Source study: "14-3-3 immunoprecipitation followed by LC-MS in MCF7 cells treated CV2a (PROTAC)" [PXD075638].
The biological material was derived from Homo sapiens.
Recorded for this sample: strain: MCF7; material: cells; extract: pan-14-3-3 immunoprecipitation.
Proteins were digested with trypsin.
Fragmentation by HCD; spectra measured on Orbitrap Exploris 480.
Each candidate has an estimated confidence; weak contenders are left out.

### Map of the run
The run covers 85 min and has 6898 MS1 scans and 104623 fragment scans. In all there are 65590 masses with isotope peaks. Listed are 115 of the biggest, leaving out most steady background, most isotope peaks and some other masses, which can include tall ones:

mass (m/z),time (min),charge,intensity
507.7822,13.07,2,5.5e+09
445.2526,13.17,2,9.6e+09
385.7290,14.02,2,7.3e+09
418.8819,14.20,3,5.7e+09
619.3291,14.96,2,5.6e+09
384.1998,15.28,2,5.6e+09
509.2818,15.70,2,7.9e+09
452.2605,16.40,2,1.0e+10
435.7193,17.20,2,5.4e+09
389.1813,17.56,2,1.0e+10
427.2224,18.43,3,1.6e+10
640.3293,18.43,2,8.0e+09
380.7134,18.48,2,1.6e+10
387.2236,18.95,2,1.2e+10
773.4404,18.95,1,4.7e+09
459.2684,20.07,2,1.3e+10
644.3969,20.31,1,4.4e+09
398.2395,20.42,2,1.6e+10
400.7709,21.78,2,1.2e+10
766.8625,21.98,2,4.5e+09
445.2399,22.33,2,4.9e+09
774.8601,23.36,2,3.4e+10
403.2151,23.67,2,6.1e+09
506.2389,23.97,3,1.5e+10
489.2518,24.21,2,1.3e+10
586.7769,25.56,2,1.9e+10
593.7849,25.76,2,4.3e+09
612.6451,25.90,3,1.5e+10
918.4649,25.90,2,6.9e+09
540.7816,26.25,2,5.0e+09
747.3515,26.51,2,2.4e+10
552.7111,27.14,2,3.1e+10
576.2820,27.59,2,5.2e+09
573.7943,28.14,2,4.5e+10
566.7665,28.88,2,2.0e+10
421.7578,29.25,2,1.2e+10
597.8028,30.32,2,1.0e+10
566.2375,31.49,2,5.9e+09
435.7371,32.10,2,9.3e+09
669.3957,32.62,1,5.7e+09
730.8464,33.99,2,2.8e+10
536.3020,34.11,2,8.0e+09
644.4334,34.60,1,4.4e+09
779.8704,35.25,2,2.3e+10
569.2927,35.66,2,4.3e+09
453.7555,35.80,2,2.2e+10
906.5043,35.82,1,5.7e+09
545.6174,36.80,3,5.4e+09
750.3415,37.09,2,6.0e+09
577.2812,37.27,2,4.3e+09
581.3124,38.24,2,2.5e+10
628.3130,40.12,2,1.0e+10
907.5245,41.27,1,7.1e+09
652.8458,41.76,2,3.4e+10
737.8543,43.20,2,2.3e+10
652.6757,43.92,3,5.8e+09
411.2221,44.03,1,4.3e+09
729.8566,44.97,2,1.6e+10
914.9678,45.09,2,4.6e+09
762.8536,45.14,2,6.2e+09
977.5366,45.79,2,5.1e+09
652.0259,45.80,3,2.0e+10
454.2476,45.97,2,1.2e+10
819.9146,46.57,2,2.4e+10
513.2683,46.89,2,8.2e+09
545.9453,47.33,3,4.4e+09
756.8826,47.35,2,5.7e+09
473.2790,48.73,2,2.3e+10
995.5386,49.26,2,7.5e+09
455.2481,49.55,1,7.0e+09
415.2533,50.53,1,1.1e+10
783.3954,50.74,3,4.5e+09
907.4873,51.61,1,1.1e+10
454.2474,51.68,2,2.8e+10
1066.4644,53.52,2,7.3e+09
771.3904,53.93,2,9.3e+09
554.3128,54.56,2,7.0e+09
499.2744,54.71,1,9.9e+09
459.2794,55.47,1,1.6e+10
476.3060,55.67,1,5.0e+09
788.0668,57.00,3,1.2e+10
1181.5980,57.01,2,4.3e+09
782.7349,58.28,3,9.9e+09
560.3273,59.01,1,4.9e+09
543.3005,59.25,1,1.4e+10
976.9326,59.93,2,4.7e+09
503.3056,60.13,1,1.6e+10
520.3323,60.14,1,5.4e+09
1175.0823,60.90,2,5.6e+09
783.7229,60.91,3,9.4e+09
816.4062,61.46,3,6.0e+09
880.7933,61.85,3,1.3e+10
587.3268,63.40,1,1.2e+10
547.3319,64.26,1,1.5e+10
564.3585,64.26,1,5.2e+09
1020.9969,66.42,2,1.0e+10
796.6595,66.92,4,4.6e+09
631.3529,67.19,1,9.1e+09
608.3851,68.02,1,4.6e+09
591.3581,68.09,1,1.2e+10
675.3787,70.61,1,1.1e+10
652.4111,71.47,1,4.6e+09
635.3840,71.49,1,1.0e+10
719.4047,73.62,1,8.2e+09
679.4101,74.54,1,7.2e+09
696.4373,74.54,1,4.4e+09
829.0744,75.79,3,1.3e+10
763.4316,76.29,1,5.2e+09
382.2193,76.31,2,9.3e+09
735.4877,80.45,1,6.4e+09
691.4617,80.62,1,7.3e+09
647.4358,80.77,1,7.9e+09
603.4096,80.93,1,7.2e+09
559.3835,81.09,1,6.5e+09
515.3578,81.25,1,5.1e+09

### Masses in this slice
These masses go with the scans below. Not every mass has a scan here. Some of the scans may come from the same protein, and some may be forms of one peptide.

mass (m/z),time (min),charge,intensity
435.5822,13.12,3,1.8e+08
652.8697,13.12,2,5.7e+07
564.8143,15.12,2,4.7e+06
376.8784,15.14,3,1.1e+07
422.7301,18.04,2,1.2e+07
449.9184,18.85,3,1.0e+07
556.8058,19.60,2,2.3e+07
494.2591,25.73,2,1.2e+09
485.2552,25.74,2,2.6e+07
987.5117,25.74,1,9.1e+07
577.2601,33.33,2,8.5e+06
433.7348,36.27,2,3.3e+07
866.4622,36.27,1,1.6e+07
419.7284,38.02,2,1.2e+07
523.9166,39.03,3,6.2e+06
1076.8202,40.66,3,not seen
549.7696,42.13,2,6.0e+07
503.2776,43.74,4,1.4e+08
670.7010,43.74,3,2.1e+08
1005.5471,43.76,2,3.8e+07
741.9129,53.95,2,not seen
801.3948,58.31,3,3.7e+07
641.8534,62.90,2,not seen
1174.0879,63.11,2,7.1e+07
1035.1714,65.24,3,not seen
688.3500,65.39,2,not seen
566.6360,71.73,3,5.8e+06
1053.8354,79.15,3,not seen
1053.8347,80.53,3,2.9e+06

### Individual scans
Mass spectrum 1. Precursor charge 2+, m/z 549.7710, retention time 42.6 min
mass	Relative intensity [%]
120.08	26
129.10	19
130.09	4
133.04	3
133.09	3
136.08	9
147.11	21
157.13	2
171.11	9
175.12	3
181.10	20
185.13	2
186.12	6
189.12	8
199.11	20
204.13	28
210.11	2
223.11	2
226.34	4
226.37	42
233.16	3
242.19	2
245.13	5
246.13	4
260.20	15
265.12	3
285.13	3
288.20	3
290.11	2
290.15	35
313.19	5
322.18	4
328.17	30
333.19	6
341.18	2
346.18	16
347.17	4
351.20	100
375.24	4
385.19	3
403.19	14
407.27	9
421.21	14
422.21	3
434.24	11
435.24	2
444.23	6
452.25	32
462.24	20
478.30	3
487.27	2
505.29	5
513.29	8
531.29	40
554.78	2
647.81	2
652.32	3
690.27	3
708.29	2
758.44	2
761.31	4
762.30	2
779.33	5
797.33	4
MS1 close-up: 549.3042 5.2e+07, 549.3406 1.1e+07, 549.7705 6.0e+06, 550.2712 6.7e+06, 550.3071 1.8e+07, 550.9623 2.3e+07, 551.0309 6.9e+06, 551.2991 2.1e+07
What each peak is: no ion series assigned
Putative peptide: no confident match

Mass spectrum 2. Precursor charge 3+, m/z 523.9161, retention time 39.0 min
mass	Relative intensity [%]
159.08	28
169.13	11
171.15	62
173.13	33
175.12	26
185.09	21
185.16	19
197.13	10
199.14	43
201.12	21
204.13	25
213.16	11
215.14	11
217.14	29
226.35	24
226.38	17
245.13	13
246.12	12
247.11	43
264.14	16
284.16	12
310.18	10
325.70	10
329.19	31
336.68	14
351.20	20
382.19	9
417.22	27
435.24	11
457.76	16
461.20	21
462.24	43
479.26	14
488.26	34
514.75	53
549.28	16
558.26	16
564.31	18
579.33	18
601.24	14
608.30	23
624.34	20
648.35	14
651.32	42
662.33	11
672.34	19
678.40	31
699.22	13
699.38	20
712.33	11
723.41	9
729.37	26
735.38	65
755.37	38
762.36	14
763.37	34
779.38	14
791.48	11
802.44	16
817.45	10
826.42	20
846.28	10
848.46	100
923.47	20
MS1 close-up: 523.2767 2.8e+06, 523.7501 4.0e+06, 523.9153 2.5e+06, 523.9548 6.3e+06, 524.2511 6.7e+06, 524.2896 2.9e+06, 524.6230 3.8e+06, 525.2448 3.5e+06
What each peak is:
- y4, 488.26
- y6, 672.34
- y6 2+, 336.68
- y7, 729.37
- y8, 826.42
- y9, 923.47
- y9 2+, 462.24
- a2, 159.08
Putative peptide: DAPFSEPPGPSGFHK, highly likely, 90%
From: Protein WWC3 (WWC3, Q9ULE0)
Likely interfering peptide: TLHNLVIQYAGQGR, 3+, precursor 523.96. Ions: y1 175.12, b2 215.14, y4 417.22, b5 579.33, y6 651.32, y7 779.38, b7 791.48

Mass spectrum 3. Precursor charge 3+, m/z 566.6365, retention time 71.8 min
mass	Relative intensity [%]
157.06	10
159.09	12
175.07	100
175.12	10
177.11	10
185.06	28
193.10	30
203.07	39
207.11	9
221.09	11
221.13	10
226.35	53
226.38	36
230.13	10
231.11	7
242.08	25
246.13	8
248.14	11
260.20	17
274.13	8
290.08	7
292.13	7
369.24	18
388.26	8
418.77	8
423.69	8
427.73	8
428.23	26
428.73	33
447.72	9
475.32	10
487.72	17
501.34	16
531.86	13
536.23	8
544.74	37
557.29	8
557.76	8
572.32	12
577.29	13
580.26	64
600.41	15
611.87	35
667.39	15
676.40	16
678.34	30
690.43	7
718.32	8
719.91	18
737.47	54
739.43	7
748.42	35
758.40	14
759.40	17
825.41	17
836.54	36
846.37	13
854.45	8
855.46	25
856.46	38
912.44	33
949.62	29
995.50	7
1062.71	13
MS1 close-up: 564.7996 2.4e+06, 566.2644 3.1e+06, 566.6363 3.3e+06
What each peak is:
- y2, 260.20
- y3, 388.26
- y4, 501.34
- y5, 600.41
- y6, 737.47
- y6 2+, 369.24
- y7, 836.54
- y7 2+, 418.77
- y8, 949.62
- y8 2+, 475.32
- y9, 1062.71
- y9 2+, 531.86
- y10 2+, 611.87
- y11 2+, 676.40
- y12 2+, 719.91
- y13 2+, 748.42
- b2, 203.07
- y11-H2O 2+, 667.39
- b2-H2O, 185.06
- b3-H2O, 242.08
- a2, 175.07
- EC[+57.0215] internal, 290.08
Putative peptide: DSGSEC[+57.0215]LLVHVLQLK, almost certain, 99%
From: Protein WWC3 (WWC3, Q9ULE0)

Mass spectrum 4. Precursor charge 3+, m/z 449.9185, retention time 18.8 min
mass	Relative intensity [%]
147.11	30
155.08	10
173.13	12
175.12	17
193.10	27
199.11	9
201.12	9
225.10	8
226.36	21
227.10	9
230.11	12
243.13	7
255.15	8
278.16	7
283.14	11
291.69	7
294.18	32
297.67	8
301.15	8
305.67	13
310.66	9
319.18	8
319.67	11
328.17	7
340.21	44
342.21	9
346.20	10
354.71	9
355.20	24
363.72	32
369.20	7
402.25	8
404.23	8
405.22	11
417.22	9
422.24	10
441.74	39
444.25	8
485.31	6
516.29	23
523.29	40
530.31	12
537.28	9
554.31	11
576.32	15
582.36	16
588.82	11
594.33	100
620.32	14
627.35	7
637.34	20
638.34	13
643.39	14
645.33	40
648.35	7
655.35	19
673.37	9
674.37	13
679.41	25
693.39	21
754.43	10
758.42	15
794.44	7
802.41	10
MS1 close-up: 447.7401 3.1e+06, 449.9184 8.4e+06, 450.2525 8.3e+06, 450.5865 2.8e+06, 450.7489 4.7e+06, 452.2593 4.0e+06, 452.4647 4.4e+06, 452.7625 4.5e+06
What each peak is:
- y1, 147.11
- y2, 294.18
- y3, 422.24
- y4, 523.29
- y5, 594.33
- y5 2+, 297.67
- y6, 693.39
- y7, 794.44
- y10 2+, 588.82
- b4, 554.31
- b5, 655.35
- y3-NH3, 405.22
- y5-H2O, 576.32
- b4-NH3, 537.28
- b5-H2O, 637.34
- b5-H2O 2+, 319.18
- b5-NH3 2+, 319.67
- b6-NH3 2+, 369.20
- b7-H2O 2+, 404.23
- p-NH3 3+, 444.25
- TV-CO internal, 173.13
- PE-CO internal, 199.11
- TV internal, 201.12
- PE internal, 227.10
- TQ internal, 230.11
- ATQ-H2O internal, 283.14
- ATQ internal, 301.15
Putative peptide: [+43.0058]-KRPETVATQFK, highly likely, 90%
From: Unconventional myosin-Ic (MYO1C, O00159)

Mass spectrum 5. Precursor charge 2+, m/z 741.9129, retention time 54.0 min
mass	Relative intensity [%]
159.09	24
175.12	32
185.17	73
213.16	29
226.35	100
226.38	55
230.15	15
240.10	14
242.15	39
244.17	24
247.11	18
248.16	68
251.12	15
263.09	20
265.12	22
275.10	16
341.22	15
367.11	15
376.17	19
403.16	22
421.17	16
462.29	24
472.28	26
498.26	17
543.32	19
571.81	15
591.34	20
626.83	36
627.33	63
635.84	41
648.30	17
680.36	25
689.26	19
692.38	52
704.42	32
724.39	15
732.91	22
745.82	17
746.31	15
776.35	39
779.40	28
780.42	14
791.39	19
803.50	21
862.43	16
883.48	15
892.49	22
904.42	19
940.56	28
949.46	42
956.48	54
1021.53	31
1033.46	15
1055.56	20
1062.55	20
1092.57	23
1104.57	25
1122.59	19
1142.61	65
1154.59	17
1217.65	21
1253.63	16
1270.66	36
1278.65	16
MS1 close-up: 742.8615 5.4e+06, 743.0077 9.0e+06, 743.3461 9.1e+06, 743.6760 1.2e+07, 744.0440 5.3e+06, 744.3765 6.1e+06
What each peak is:
- y2, 248.16
- y4, 462.29
- y5, 591.34
- y6, 704.42
- y7, 803.50
- y8, 940.56
- y9, 1055.56
- y10, 1142.61
- y10 2+, 571.81
- y11, 1270.66
- y11 2+, 635.84
- y12 2+, 692.38
- b2, 213.16
- b3, 341.22
- b7, 779.40
- b8, 892.49
- b9, 1021.53
- b10, 1122.59
- y2-H2O, 230.15
- y11-NH3, 1253.63
- y11-H2O 2+, 626.83
- y11-NH3 2+, 627.33
- b10-H2O, 1104.57
- b11-H2O, 1217.65
- a2, 185.17
- p-H2O 2+, 732.91
- LQ internal, 242.15
Putative peptide: VLQSDHVIETLTK, almost certain, 99%
From: Unconventional myosin-Ic (MYO1C, O00159)

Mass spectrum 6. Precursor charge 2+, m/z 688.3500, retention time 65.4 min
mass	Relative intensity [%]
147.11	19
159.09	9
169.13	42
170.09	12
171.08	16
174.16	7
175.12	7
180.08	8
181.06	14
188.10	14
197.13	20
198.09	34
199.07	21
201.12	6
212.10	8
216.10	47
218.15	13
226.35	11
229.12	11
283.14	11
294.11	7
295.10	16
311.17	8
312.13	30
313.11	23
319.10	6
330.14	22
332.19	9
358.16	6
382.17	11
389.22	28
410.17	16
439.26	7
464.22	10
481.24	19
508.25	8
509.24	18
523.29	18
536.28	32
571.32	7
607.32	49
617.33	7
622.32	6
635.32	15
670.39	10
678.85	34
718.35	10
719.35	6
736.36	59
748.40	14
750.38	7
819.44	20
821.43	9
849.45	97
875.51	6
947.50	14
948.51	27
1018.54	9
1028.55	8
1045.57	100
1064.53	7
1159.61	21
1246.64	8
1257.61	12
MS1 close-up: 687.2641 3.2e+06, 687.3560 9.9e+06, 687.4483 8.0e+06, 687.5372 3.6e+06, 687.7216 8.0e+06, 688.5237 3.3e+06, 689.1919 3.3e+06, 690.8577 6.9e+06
What each peak is:
- y1, 175.12
- y5, 635.32
- y6, 748.40
- y7, 819.44
- y8, 947.50
- y9, 1018.54
- b2, 229.12
- b3, 358.16
- a2, 201.12
Putative peptide: LDEAQAIMSELR, highly likely, 90%
From: Protein WWC3 (WWC3, Q9ULE0)

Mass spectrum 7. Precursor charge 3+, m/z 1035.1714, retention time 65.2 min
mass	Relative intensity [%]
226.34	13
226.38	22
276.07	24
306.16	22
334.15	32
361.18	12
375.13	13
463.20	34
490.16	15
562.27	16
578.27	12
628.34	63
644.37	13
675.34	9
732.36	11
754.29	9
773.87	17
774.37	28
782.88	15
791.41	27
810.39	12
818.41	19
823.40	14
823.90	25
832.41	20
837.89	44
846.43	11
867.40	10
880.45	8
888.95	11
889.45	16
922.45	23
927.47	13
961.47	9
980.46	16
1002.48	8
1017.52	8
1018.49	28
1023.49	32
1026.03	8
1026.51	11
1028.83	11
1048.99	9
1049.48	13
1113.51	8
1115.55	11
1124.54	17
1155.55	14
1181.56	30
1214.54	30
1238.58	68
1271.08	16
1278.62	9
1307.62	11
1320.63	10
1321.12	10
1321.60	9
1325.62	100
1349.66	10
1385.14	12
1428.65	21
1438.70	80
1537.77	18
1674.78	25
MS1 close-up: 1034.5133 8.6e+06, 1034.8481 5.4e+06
What each peak is:
- y3, 361.18
- y6, 628.34
- y7, 791.41
- b2, 276.07
- b3, 375.13
- b4, 490.16
- b8, 1002.48
- b9, 1115.55
- b10, 1278.62
- b11, 1349.66
- b12 2+, 732.36
- b13 2+, 782.88
- b14 2+, 832.41
- b15 2+, 888.95
- b22 2+, 1238.58
- y6-NH3 2+, 306.16
- b13-H2O 2+, 773.87
- b14-H2O 2+, 823.40
- b14-NH3 2+, 823.90
- b15-NH3 2+, 880.45
- b13-H2O 2+ 13C, 774.37
- b15 2+ 13C, 889.45
Putative peptide: C[+57.0215]DVDIRKDLYANTVLSGGSTM[+15.9949]YPGIADR, almost certain, 99%
From: Beta-actin-like protein 2 (ACTBL2, Q562R1)

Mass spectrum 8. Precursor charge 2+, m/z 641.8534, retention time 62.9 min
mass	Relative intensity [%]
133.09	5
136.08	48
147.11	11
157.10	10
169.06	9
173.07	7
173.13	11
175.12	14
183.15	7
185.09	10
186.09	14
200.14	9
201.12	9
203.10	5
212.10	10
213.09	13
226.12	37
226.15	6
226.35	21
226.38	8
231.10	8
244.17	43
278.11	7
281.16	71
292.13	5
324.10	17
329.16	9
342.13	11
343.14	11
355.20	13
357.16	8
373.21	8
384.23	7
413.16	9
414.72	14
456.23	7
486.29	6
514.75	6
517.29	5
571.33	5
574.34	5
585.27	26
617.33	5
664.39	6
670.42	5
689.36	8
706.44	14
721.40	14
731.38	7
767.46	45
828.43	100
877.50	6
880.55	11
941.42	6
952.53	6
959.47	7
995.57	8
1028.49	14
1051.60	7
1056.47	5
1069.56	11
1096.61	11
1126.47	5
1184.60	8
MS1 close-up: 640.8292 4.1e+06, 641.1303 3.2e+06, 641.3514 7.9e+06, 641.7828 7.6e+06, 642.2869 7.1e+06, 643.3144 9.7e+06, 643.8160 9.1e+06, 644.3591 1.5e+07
What each peak is:
- y1, 175.12
- y5, 670.42
- y6, 767.46
- y6 2+, 384.23
- y7, 880.55
- y8, 995.57
- y9, 1096.61
- b2, 186.09
- b2-NH3, 169.06
Putative peptide: GQTDLPPWVLR picked at isotope +1, highly likely, 90%
From: Protein WWC3 (WWC3, Q9ULE0)

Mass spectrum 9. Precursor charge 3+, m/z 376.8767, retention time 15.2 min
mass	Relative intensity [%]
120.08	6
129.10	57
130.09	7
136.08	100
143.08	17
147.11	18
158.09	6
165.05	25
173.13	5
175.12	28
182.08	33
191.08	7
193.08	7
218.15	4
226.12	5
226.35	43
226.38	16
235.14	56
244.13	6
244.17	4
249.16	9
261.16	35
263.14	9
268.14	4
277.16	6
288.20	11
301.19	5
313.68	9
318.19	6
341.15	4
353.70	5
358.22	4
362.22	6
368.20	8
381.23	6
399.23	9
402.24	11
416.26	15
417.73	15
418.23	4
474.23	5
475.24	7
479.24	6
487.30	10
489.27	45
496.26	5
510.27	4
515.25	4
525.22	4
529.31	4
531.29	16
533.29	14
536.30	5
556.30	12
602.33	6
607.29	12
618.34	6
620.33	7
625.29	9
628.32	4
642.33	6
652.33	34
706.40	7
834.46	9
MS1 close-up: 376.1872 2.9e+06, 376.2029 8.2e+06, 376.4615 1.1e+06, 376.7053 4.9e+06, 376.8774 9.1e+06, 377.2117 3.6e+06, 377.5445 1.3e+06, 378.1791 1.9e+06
What each peak is:
- y1, 175.12
- y2, 288.20
- y3, 416.26
- y4, 487.30
- y5, 602.33
- b5, 642.33
- y1-NH3, 158.09
- y3-NH3, 399.23
- b2-NH3, 268.14
- b3-NH3, 381.23
- b4-NH3, 510.27
- b5-NH3, 625.29
Putative peptide: QRLEDAQLR, highly likely, 90%
From: Protein WWC3 (WWC3, Q9ULE0)

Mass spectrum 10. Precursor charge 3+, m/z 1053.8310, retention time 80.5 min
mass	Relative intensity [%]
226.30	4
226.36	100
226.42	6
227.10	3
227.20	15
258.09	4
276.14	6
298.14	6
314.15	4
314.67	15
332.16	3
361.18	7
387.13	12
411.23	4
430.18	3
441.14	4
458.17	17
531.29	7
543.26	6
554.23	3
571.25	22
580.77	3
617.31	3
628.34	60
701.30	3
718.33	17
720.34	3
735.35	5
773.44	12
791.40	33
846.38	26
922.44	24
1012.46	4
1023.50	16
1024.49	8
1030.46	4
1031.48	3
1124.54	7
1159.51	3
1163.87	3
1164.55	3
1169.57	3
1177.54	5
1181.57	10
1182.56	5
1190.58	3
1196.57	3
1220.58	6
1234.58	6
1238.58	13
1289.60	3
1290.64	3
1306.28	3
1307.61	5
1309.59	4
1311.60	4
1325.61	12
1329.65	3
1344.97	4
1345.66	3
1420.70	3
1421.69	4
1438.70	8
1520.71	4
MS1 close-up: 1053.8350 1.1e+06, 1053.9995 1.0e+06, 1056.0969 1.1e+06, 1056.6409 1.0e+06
What each peak is:
- y22 2+, 1220.58
- b2, 258.09
- b3, 387.13
- b4, 458.17
- b5, 571.25
- b6, 718.33
- b7, 846.38
- b9, 1030.46
- b10, 1177.54
- y9-CH4SO, 1023.50
- b9-H2O, 1012.46
- b10-H2O, 1159.51
- a4, 430.18
- a5, 543.26
- PEA internal, 298.14
- PSF-H2O internal, 314.15
- PSF internal, 332.16
Putative peptide: C[+57.0215]PEAIFQPSFLGIESSGIHETTFN[+0.9840]SIM[+15.9949]K picked at isotope +2, highly likely, 85% / anything else, less likely, 15%
From: Beta-actin-like protein 2 (ACTBL2, Q562R1)

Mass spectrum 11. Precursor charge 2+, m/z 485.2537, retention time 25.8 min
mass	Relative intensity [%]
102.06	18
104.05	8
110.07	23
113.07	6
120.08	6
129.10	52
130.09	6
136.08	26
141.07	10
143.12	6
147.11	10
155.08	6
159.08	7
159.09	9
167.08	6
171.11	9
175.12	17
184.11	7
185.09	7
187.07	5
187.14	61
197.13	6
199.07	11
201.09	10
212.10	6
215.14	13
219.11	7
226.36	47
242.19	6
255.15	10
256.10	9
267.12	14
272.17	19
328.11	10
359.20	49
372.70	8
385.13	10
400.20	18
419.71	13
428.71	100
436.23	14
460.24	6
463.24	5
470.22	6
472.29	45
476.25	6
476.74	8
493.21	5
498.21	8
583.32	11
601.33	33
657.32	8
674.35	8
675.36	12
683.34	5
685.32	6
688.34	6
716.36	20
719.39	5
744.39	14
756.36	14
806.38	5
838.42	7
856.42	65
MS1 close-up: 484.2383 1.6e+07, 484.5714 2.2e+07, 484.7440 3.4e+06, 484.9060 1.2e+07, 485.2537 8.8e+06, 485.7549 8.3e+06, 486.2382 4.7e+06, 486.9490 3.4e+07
What each peak is:
- y1, 175.12
- y2, 272.17
- y3, 359.20
- y4, 472.29
- y5, 601.33
- y6, 716.36
- y7 2+, 400.20
- y8, 856.42
- y8 2+, 428.71
- b2, 171.11
- y2-NH3, 255.15
- y5-H2O, 583.32
- y8-H2O 2+, 419.71
- a2, 143.12
- p-H2O 2+, 476.25
- p-NH3 2+, 476.74
- GT[-18.0106]-CO internal, 113.07
- GT[-18.0106] internal, 141.07
- SP-H2O internal, 167.08
- SP internal, 185.09
- T[-18.0106]D internal, 199.07
- GT[-18.0106]D internal, 256.10
- T[-18.0106]DE internal, 328.11
- GT[-18.0106]DE internal, 385.13
- immonium E, 102.06
Putative peptide: LGT[-18.0106]DEISPR, highly likely, 90%
From: Unconventional myosin-Ic (MYO1C, O00159)

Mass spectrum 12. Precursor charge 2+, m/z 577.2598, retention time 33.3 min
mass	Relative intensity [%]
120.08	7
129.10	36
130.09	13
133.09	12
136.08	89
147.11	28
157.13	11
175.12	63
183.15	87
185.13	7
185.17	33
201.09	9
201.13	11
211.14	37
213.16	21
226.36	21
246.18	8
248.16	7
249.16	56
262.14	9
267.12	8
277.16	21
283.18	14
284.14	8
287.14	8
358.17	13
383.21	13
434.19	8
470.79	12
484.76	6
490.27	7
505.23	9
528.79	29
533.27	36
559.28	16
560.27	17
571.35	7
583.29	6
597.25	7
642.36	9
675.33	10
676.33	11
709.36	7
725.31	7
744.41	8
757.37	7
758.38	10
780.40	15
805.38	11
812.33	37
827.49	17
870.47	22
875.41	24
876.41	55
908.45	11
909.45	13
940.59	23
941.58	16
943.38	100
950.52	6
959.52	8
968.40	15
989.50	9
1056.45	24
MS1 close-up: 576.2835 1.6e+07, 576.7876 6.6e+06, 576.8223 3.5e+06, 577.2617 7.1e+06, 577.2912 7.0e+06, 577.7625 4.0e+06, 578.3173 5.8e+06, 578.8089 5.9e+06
What each peak is:
- y1, 175.12
- y4, 597.25
- y5, 725.31
- y6, 812.33
- y7, 943.38
- b2, 211.14
- a2, 183.15
- immonium F, 120.08
Putative peptide: PIMSQC[+57.0215]FDR, almost certain, 99%
From: Unconventional myosin-Ic (MYO1C, O00159)

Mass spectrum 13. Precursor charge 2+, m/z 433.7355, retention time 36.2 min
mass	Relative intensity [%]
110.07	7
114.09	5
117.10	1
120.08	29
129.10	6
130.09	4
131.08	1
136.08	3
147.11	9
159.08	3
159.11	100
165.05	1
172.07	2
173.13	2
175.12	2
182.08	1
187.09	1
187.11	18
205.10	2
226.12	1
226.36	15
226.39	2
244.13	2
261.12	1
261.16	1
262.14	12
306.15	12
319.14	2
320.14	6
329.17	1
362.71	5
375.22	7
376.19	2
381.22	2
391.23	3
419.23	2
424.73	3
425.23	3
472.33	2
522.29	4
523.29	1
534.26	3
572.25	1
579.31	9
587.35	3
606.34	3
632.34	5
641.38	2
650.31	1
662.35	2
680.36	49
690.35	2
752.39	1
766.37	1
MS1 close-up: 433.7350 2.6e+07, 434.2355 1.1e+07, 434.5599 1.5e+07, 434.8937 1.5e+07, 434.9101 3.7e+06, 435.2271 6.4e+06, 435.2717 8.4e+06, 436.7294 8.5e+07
What each peak is:
- y1, 147.11
- y2, 262.14
- y3, 375.22
- y4, 522.29
- y5, 579.31
- y6, 680.36
- b2, 187.11
- y1-H2O, 129.10
- y1-NH3, 130.09
- y2-H2O, 244.13
- y6-H2O, 662.35
- y7-H2O 2+, 381.22
- a2, 159.11
- p-H2O 2+, 424.73
- GF internal, 205.10
- FL internal, 261.16
- TGF internal, 306.15
- FLD internal, 376.19
- TGFL internal, 419.23
- immonium F, 120.08
- p-H2O 2+ 13C, 425.23
Putative peptide: SVTGFLDK, almost certain, 99%
From: Unconventional myosin-Ic (MYO1C, O00159)

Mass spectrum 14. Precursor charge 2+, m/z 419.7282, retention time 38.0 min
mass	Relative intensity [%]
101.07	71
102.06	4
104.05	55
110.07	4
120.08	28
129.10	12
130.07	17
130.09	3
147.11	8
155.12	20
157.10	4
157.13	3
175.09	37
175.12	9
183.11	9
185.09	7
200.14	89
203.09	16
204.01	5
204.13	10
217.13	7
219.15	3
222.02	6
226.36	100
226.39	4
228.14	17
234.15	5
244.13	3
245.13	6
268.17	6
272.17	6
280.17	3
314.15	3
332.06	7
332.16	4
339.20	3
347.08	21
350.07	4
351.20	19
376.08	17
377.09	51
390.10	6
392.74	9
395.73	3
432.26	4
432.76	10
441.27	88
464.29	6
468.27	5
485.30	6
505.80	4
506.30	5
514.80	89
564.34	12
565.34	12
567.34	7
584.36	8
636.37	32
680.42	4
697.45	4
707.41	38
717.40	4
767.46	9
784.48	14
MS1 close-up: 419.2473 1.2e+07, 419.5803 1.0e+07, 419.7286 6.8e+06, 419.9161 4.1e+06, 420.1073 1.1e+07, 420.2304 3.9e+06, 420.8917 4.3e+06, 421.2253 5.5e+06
What each peak is:
- y1, 147.11
- y2, 204.13
- y3, 351.20
- y4, 464.29
- y5, 565.34
- y6, 636.37
- y7, 707.41
- b2, 203.09
- y1-H2O, 129.10
- y1-NH3, 130.09
- a2, 175.09
- AAT internal, 244.13
- immonium M, 104.05
- immonium F, 120.08
Putative peptide: MAATLFGK, almost certain, 99%
From: Regulator of microtubule dynamics protein 2 (RMDN2, Q96LZ7)

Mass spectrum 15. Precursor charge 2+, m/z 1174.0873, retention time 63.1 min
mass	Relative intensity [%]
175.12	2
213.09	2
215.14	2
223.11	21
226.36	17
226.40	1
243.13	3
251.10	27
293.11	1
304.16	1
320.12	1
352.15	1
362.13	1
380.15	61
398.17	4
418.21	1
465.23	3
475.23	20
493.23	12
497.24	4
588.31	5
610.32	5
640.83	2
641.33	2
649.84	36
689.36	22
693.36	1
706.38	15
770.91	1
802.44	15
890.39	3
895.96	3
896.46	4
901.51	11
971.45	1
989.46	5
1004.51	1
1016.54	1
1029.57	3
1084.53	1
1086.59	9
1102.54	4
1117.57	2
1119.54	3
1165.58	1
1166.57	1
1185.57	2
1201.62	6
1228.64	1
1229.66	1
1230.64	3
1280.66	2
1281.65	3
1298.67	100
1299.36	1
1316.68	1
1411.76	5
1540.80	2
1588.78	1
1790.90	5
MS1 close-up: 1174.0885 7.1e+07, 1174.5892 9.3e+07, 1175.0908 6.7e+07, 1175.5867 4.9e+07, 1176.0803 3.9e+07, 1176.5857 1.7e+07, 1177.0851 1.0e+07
What each peak is:
- y1, 175.12
- y2, 304.16
- y3, 418.21
- y4, 475.23
- y5, 588.31
- y6, 689.36
- y7, 802.44
- y8, 901.51
- y9, 1029.57
- y10, 1086.59
- y11, 1201.62
- y12, 1298.67
- y12 2+, 649.84
- y13, 1411.76
- y13 2+, 706.38
- y14, 1540.80
- y14 2+, 770.91
- y16, 1790.90
- y16 2+, 895.96
- y12-H2O, 1280.66
- y12-NH3, 1281.65
- y12-H2O 2+, 640.83
- y12-NH3 2+, 641.33
- PD internal, 213.09
- IT internal, 215.14
- SY-CO internal, 223.11
- EL internal, 243.13
- SY internal, 251.10
- YE internal, 293.11
- SYE-H2O internal, 362.13
- SYE internal, 380.15
- PDGQ internal, 398.17
- SYEL internal, 493.23
- PDGQV internal, 497.24
- PDGQVI internal, 610.32
- y16 2+ 13C, 896.46
Putative peptide: SSPERSYELPDGQVITIGNER, almost certain, 99%
From: Beta-actin-like protein 2 (ACTBL2, Q562R1)

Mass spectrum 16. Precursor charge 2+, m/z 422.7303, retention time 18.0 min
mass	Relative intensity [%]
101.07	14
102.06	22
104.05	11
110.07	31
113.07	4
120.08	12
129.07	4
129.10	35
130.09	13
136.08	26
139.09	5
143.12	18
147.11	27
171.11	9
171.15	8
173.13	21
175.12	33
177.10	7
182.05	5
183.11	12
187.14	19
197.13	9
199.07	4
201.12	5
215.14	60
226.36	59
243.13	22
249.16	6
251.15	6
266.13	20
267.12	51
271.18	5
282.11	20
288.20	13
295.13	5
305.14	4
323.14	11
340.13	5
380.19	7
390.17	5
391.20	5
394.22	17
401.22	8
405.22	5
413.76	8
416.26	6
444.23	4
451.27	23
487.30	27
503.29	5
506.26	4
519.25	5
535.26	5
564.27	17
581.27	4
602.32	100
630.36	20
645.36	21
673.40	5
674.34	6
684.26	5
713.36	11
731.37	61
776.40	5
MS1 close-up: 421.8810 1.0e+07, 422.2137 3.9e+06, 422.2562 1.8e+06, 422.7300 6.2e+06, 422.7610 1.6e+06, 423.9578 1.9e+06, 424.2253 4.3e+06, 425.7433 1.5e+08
Against scan 9, this peptide measures about 284.16 Da lighter. Recurring here: that scan's y1, y2, y3, y4 and y5.
What each peak is:
- y1, 175.12
- y2, 288.20
- y3, 416.26
- y4, 487.30
- y5, 602.32
- y6, 731.37
- b2, 243.13
- y2-NH3, 271.18
- y6-H2O, 713.36
- a2, 215.14
- immonium Q, 101.07
- immonium E, 102.06
Putative peptide: LEDAQLR, almost certain, 99%
From: Protein WWC3 (WWC3, Q9ULE0)

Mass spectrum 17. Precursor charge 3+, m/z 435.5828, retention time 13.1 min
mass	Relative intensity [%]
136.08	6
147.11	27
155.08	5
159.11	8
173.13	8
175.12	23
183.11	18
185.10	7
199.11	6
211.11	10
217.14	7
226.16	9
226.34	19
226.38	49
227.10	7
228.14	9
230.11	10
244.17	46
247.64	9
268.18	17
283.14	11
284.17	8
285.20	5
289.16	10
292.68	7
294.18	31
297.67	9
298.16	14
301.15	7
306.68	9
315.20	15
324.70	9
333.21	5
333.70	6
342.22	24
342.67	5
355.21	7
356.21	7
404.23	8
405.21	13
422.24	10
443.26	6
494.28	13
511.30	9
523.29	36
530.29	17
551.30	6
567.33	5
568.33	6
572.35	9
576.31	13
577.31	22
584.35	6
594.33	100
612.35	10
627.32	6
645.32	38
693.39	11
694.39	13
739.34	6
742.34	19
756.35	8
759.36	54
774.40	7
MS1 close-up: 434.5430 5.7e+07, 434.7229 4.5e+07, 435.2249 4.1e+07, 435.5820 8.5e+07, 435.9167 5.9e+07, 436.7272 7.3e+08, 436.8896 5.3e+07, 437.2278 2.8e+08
Relative to scan 4, the neutral mass is about 43.01 Da lighter. Recurring here: that scan's y1, y2, y3, y4, y5, y5 2+ and y6. Moved by the same mass: scan 4's b4 to 511.30, b5 to 612.35.
What each peak is:
- y1, 147.11
- y2, 294.18
- y3, 422.24
- y4, 523.29
- y5, 594.33
- y5 2+, 297.67
- y6, 693.39
- b2, 285.20
- b4, 511.30
- b5, 612.35
- b5 2+, 306.68
- b6 2+, 356.21
- y3-H2O, 404.23
- y3-NH3, 405.21
- y5-H2O, 576.31
- b2-NH3, 268.18
- b4-NH3, 494.28
- b4-NH3 2+, 247.64
- b5-NH3 2+, 298.16
- b6-NH3, 694.39
- a5, 584.35
- ATQ-H2O internal, 283.14
- ATQ internal, 301.15
Putative peptide: KRPETVATQFK, almost certain, 99%
From: Unconventional myosin-Ic (MYO1C, O00159)

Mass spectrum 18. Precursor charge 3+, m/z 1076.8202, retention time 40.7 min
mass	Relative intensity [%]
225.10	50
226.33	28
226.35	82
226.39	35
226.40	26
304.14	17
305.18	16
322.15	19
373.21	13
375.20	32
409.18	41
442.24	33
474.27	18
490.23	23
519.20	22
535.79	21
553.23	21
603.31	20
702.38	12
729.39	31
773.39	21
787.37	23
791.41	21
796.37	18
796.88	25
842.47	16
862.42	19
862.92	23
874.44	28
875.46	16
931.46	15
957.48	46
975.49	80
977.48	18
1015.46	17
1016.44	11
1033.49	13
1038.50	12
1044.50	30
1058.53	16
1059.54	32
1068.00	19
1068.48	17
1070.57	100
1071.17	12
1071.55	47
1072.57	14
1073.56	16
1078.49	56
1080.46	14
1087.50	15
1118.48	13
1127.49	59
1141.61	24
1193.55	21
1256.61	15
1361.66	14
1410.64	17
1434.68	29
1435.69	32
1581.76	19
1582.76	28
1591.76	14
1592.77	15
What each peak is:
- y3, 305.18
- y4, 442.24
- y7, 729.39
- y8, 842.47
- y10, 1070.57
- y10 2+, 535.79
- y11, 1141.61
- y21 2+, 1127.49
- y27 2+, 1410.64
- y29 3+, 1015.46
- b3, 322.15
- b4, 409.18
- b9, 874.44
- b10, 975.49
- y21-H3PO4 2+, 1078.49
- y21-H2O 2+, 1118.48
- y27-H3PO4 2+, 1361.66
- b3-H2O, 304.14
- b10-H2O, 957.48
Putative peptide: SPHSPSPIATPPSQSSSC[+57.0215]S[+79.9663]DAPMLSTVHSAK, less likely, 20% / SPHSPSPIATPPSQSS[+79.9663]SC[+57.0215]SDAPMLSTVHSAK, less likely, 20% / SPHSPSPIATPPSQS[+79.9663]SSC[+57.0215]SDAPMLSTVHSAK, less likely, 20% / SPHSPSPIATPPSQSSS[+79.9663]C[+57.0215]SDAPMLSTVHSAK, less likely, 15% / anything else, less likely, 25%
Too few site-determining ions to place the modification firmly.
From: Bcl-2-associated transcription factor 1 (BCLAF1, Q9NYF8), if the peptide is right

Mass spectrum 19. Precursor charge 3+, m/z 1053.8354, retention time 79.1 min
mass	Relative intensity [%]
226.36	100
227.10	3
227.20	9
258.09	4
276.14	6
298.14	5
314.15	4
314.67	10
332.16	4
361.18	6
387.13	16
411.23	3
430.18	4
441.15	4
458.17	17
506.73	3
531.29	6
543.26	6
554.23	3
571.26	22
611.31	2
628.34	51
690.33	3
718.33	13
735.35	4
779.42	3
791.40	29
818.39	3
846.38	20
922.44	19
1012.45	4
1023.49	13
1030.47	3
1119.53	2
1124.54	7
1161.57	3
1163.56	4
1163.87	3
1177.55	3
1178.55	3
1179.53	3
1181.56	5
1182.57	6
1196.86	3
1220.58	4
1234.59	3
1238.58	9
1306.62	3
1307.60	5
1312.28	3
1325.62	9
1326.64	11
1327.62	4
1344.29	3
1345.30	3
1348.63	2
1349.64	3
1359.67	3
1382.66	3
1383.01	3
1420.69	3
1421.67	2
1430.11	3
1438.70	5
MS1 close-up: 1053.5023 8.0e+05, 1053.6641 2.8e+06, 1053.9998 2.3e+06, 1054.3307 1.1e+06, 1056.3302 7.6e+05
What each peak is:
- y22 2+, 1220.58
- b2, 258.09
- b3, 387.13
- b4, 458.17
- b5, 571.26
- b6, 718.33
- b7, 846.38
- b9, 1030.47
- b10, 1177.55
- b9-H2O, 1012.45
- a4, 430.18
- a5, 543.26
- a6, 690.33
- a7, 818.39
- b10 13C, 1178.55
Putative peptide: C[+57.0215]PEAIFQPSFLGIESSGIHETTFN[+0.9840]SIM[+15.9949]K picked at isotope +2, more likely than not, 75% / anything else, less likely, 25%
From: Beta-actin-like protein 2 (ACTBL2, Q562R1), if the peptide is right

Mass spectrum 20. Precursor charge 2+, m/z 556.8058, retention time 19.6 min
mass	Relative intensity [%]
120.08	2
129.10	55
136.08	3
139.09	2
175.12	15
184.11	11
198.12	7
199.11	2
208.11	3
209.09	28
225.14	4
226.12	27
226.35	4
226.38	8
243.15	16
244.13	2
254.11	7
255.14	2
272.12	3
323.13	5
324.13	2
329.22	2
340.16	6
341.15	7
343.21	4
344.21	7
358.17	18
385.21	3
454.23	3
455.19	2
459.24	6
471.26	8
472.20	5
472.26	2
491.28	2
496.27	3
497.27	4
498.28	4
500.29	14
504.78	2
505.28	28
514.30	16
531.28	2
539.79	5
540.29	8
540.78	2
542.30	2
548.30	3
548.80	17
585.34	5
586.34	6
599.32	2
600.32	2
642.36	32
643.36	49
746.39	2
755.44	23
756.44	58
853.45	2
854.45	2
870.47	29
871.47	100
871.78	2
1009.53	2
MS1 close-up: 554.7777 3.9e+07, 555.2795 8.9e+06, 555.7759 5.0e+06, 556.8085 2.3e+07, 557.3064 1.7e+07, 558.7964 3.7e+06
What each peak is:
- y1, 175.12
- y4, 514.30
- y6, 756.44
- b5, 599.32
- y4-NH3, 497.27
- y8-NH3 2+, 491.28
Putative peptide: NEIKNPEIR, about even, 45% / anything else, about even, 55%
From: Peroxidasin homolog (PXDN, Q92626), if the peptide is right

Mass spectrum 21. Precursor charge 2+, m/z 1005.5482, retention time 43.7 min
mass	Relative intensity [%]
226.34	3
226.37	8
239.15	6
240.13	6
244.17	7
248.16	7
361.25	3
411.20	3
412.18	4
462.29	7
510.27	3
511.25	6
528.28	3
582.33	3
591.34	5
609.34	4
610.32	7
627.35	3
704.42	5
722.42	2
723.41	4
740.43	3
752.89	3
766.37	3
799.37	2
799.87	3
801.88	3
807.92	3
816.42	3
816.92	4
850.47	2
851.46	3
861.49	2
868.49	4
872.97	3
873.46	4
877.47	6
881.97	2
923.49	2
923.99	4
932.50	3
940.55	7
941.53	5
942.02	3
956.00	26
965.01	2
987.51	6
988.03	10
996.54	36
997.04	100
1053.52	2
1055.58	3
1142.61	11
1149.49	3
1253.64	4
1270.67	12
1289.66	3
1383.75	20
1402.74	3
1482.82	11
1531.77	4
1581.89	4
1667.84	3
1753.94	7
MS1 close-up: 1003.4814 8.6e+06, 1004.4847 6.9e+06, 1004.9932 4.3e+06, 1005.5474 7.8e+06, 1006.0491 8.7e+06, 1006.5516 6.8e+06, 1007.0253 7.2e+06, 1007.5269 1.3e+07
Relative to scan 5, the neutral mass is about 527.27 Da heavier. Shared peaks include scan 5's y2, y4, y5, y6, y8, y9, y10 and y11. Shifted by that mass: scan 5's b2 to 740.43 (b7 here), b3 to 868.49 (b8 here).
What each peak is:
- y2, 248.16
- y3, 361.25
- y4, 462.29
- y5, 591.34
- y6, 704.42
- y8, 940.55
- y9, 1055.58
- y10, 1142.61
- y11, 1270.67
- y12, 1383.75
- y13, 1482.82
- y14, 1581.89
- y16, 1753.94
- y16 2+, 877.47
- b5, 528.28
- b6, 627.35
- b7, 740.43
- b8, 868.49
- b16 2+, 881.97
- b17 2+, 932.50
- y11-NH3, 1253.64
- b2-H2O, 239.15
- b2-NH3, 240.13
- b4-H2O, 411.20
- b4-NH3, 412.18
- b5-H2O, 510.27
- b5-NH3, 511.25
- b6-H2O, 609.34
- b6-NH3, 610.32
- b7-H2O, 722.42
- b7-NH3, 723.41
- b8-H2O, 850.47
- b8-NH3, 851.46
- b10-NH3, 1053.52
- b12-NH3, 1289.66
- b13-NH3, 1402.74
- b14-NH3, 1531.77
- b15-H2O 2+, 816.42
- b15-NH3 2+, 816.92
- b16-H2O 2+, 872.97
- b16-NH3 2+, 873.46
- b17-H2O 2+, 923.49
- b17-NH3 2+, 923.99
- p-H2O 2+, 996.54
- p-NH3 2+, 997.04
Putative peptide: QKGDVVLQSDHVIETLTK, almost certain, 99%
From: Unconventional myosin-Ic (MYO1C, O00159)

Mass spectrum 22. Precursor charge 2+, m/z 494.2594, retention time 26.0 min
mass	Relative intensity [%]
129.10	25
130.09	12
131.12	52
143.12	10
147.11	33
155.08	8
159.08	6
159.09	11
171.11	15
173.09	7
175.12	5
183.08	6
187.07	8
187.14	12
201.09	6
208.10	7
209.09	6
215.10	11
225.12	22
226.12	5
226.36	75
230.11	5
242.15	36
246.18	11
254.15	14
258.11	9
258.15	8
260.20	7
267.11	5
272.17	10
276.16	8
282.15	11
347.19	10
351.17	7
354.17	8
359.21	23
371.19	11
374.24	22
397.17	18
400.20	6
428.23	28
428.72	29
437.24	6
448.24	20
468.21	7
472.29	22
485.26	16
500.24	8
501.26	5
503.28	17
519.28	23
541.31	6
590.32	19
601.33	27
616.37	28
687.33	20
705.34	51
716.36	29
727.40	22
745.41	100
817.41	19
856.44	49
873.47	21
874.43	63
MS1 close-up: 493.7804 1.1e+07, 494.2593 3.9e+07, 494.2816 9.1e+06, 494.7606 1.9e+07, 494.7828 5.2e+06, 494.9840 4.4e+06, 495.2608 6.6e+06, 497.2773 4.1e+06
Compared with scan 11, the neutral mass is about 18.01 Da heavier. Recurring here: scan 11's b2, y1, y2, y3, y4 and y5. Moved by the same mass: scan 11's y8 to 874.43.
What each peak is:
- y1, 175.12
- y2, 272.17
- y3, 359.21
- y4, 472.29
- y5, 601.33
- y7, 817.41
- y8, 874.43
- b2, 171.11
- b7, 716.36
- y7-H2O 2+, 400.20
- y8-H2O 2+, 428.72
- b3-H2O, 254.15
- a2, 143.12
- p-H2O 2+, 485.26
Putative peptide: LGTDEISPR, almost certain, 99%
From: Unconventional myosin-Ic (MYO1C, O00159)

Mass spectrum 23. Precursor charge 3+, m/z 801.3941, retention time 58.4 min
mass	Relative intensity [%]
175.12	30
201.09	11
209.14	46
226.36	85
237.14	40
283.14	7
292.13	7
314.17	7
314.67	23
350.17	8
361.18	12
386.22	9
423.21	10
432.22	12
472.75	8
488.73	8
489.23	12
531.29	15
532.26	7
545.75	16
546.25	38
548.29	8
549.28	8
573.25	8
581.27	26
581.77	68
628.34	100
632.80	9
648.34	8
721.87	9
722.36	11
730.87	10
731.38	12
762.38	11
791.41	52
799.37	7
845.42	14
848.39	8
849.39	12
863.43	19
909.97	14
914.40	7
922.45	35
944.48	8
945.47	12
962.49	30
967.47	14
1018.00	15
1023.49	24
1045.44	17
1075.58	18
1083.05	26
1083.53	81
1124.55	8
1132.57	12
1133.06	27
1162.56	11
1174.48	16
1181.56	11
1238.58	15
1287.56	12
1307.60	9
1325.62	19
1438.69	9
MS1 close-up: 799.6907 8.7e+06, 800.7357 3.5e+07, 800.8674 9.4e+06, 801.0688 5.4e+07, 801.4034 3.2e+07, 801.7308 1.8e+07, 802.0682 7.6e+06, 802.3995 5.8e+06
What each peak is:
- y1, 175.12
- y3, 361.18
- y5, 531.29
- y6, 628.34
- y6 2+, 314.67
- y7, 791.41
- b5, 648.34
- b6, 762.38
- b7, 863.43
- b7 2+, 432.22
- b8, 962.49
- b9, 1075.58
- b2-H2O, 283.14
- b7-H2O, 845.42
- b7-H2O 2+, 423.21
- b8-H2O, 944.48
- b8-NH3, 945.47
- b8-H2O 2+, 472.75
Putative peptide: K[+57.0215]DLYANTVLSGGSTM[+15.9949]YPGIADR, less likely, 25% / [+57.0215]-KDLYANTVLSGGSTM[+15.9949]YPGIADR, less likely, 10% / anything else, more likely than not, 65%
Too few site-determining ions to place the modification firmly.
From: Beta-actin-like protein 2 (ACTBL2, Q562R1), if the peptide is right

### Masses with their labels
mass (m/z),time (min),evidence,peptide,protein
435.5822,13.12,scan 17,KRPETVATQFK,MYO1C
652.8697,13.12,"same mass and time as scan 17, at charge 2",KRPETVATQFK,MYO1C
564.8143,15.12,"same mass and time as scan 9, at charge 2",QRLEDAQLR,WWC3
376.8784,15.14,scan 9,QRLEDAQLR,WWC3
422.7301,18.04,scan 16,LEDAQLR,WWC3
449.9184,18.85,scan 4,[+43.0058]-KRPETVATQFK,MYO1C
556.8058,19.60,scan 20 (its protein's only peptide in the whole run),NEIKNPEIR (only a guess),"PXDN, if the peptide is right (rests on one peptide)"
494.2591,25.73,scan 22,LGTDEISPR,MYO1C
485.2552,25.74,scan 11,LGT[-18.0106]DEISPR,MYO1C
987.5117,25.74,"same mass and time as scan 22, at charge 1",LGTDEISPR,MYO1C
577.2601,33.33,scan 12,PIMSQC[+57.0215]FDR,MYO1C
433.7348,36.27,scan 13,SVTGFLDK,MYO1C
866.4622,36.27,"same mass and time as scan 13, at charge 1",SVTGFLDK,MYO1C
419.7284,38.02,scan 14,MAATLFGK,RMDN2
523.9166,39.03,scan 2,DAPFSEPPGPSGFHK,WWC3
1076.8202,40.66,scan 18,SPHSPSPIATPPSQSSSC[+57.0215]S[+79.9663]DAPMLSTVHSAK (only a guess),"BCLAF1, if the peptide is right"
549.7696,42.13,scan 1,not assigned,-
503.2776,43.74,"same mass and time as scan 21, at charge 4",QKGDVVLQSDHVIETLTK,MYO1C
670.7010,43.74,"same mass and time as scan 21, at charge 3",QKGDVVLQSDHVIETLTK,MYO1C
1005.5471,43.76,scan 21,QKGDVVLQSDHVIETLTK,MYO1C
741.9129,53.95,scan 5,VLQSDHVIETLTK,MYO1C
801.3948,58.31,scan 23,K[+57.0215]DLYANTVLSGGSTM[+15.9949]YPGIADR (only a guess),"ACTBL2, if the peptide is right"
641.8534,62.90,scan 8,GQTDLPPWVLR picked at isotope +1,WWC3
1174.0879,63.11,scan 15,SSPERSYELPDGQVITIGNER,ACTBL2
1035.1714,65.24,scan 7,C[+57.0215]DVDIRKDLYANTVLSGGSTM[+15.9949]YPGIADR,ACTBL2
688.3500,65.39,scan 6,LDEAQAIMSELR,WWC3
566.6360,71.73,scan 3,DSGSEC[+57.0215]LLVHVLQLK,WWC3
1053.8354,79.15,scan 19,C[+57.0215]PEAIFQPSFLGIESSGIHETTFN[+0.9840]SIM[+15.9949]K picked at isotope +2 (uncertain),"ACTBL2, if the peptide is right"
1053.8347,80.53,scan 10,C[+57.0215]PEAIFQPSFLGIESSGIHETTFN[+0.9840]SIM[+15.9949]K picked at isotope +2,ACTBL2

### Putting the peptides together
- Scans 2, 3, 6, 8, 9 and 16: 6 peptides of Protein WWC3 (WWC3, Q9ULE0). These scans cover residues 264-275, 548-562, 735-749 and 1119-1138 of its 1216 residues.
- Scans 4, 5, 11, 12, 13, 17, 21 and 22: 6 peptides of Unconventional myosin-Ic (MYO1C, O00159). These scans cover residues 554-561, 580-588, 595-605, 901-909 and 988-1005 of its 1063 residues.
- Scans 7, 10 and 15: 3 peptides of Beta-actin-like protein 2 (ACTBL2, Q562R1). These scans cover residues 235-255 and 258-313 of its 376 residues. Scans 19 and 23 may belong here too.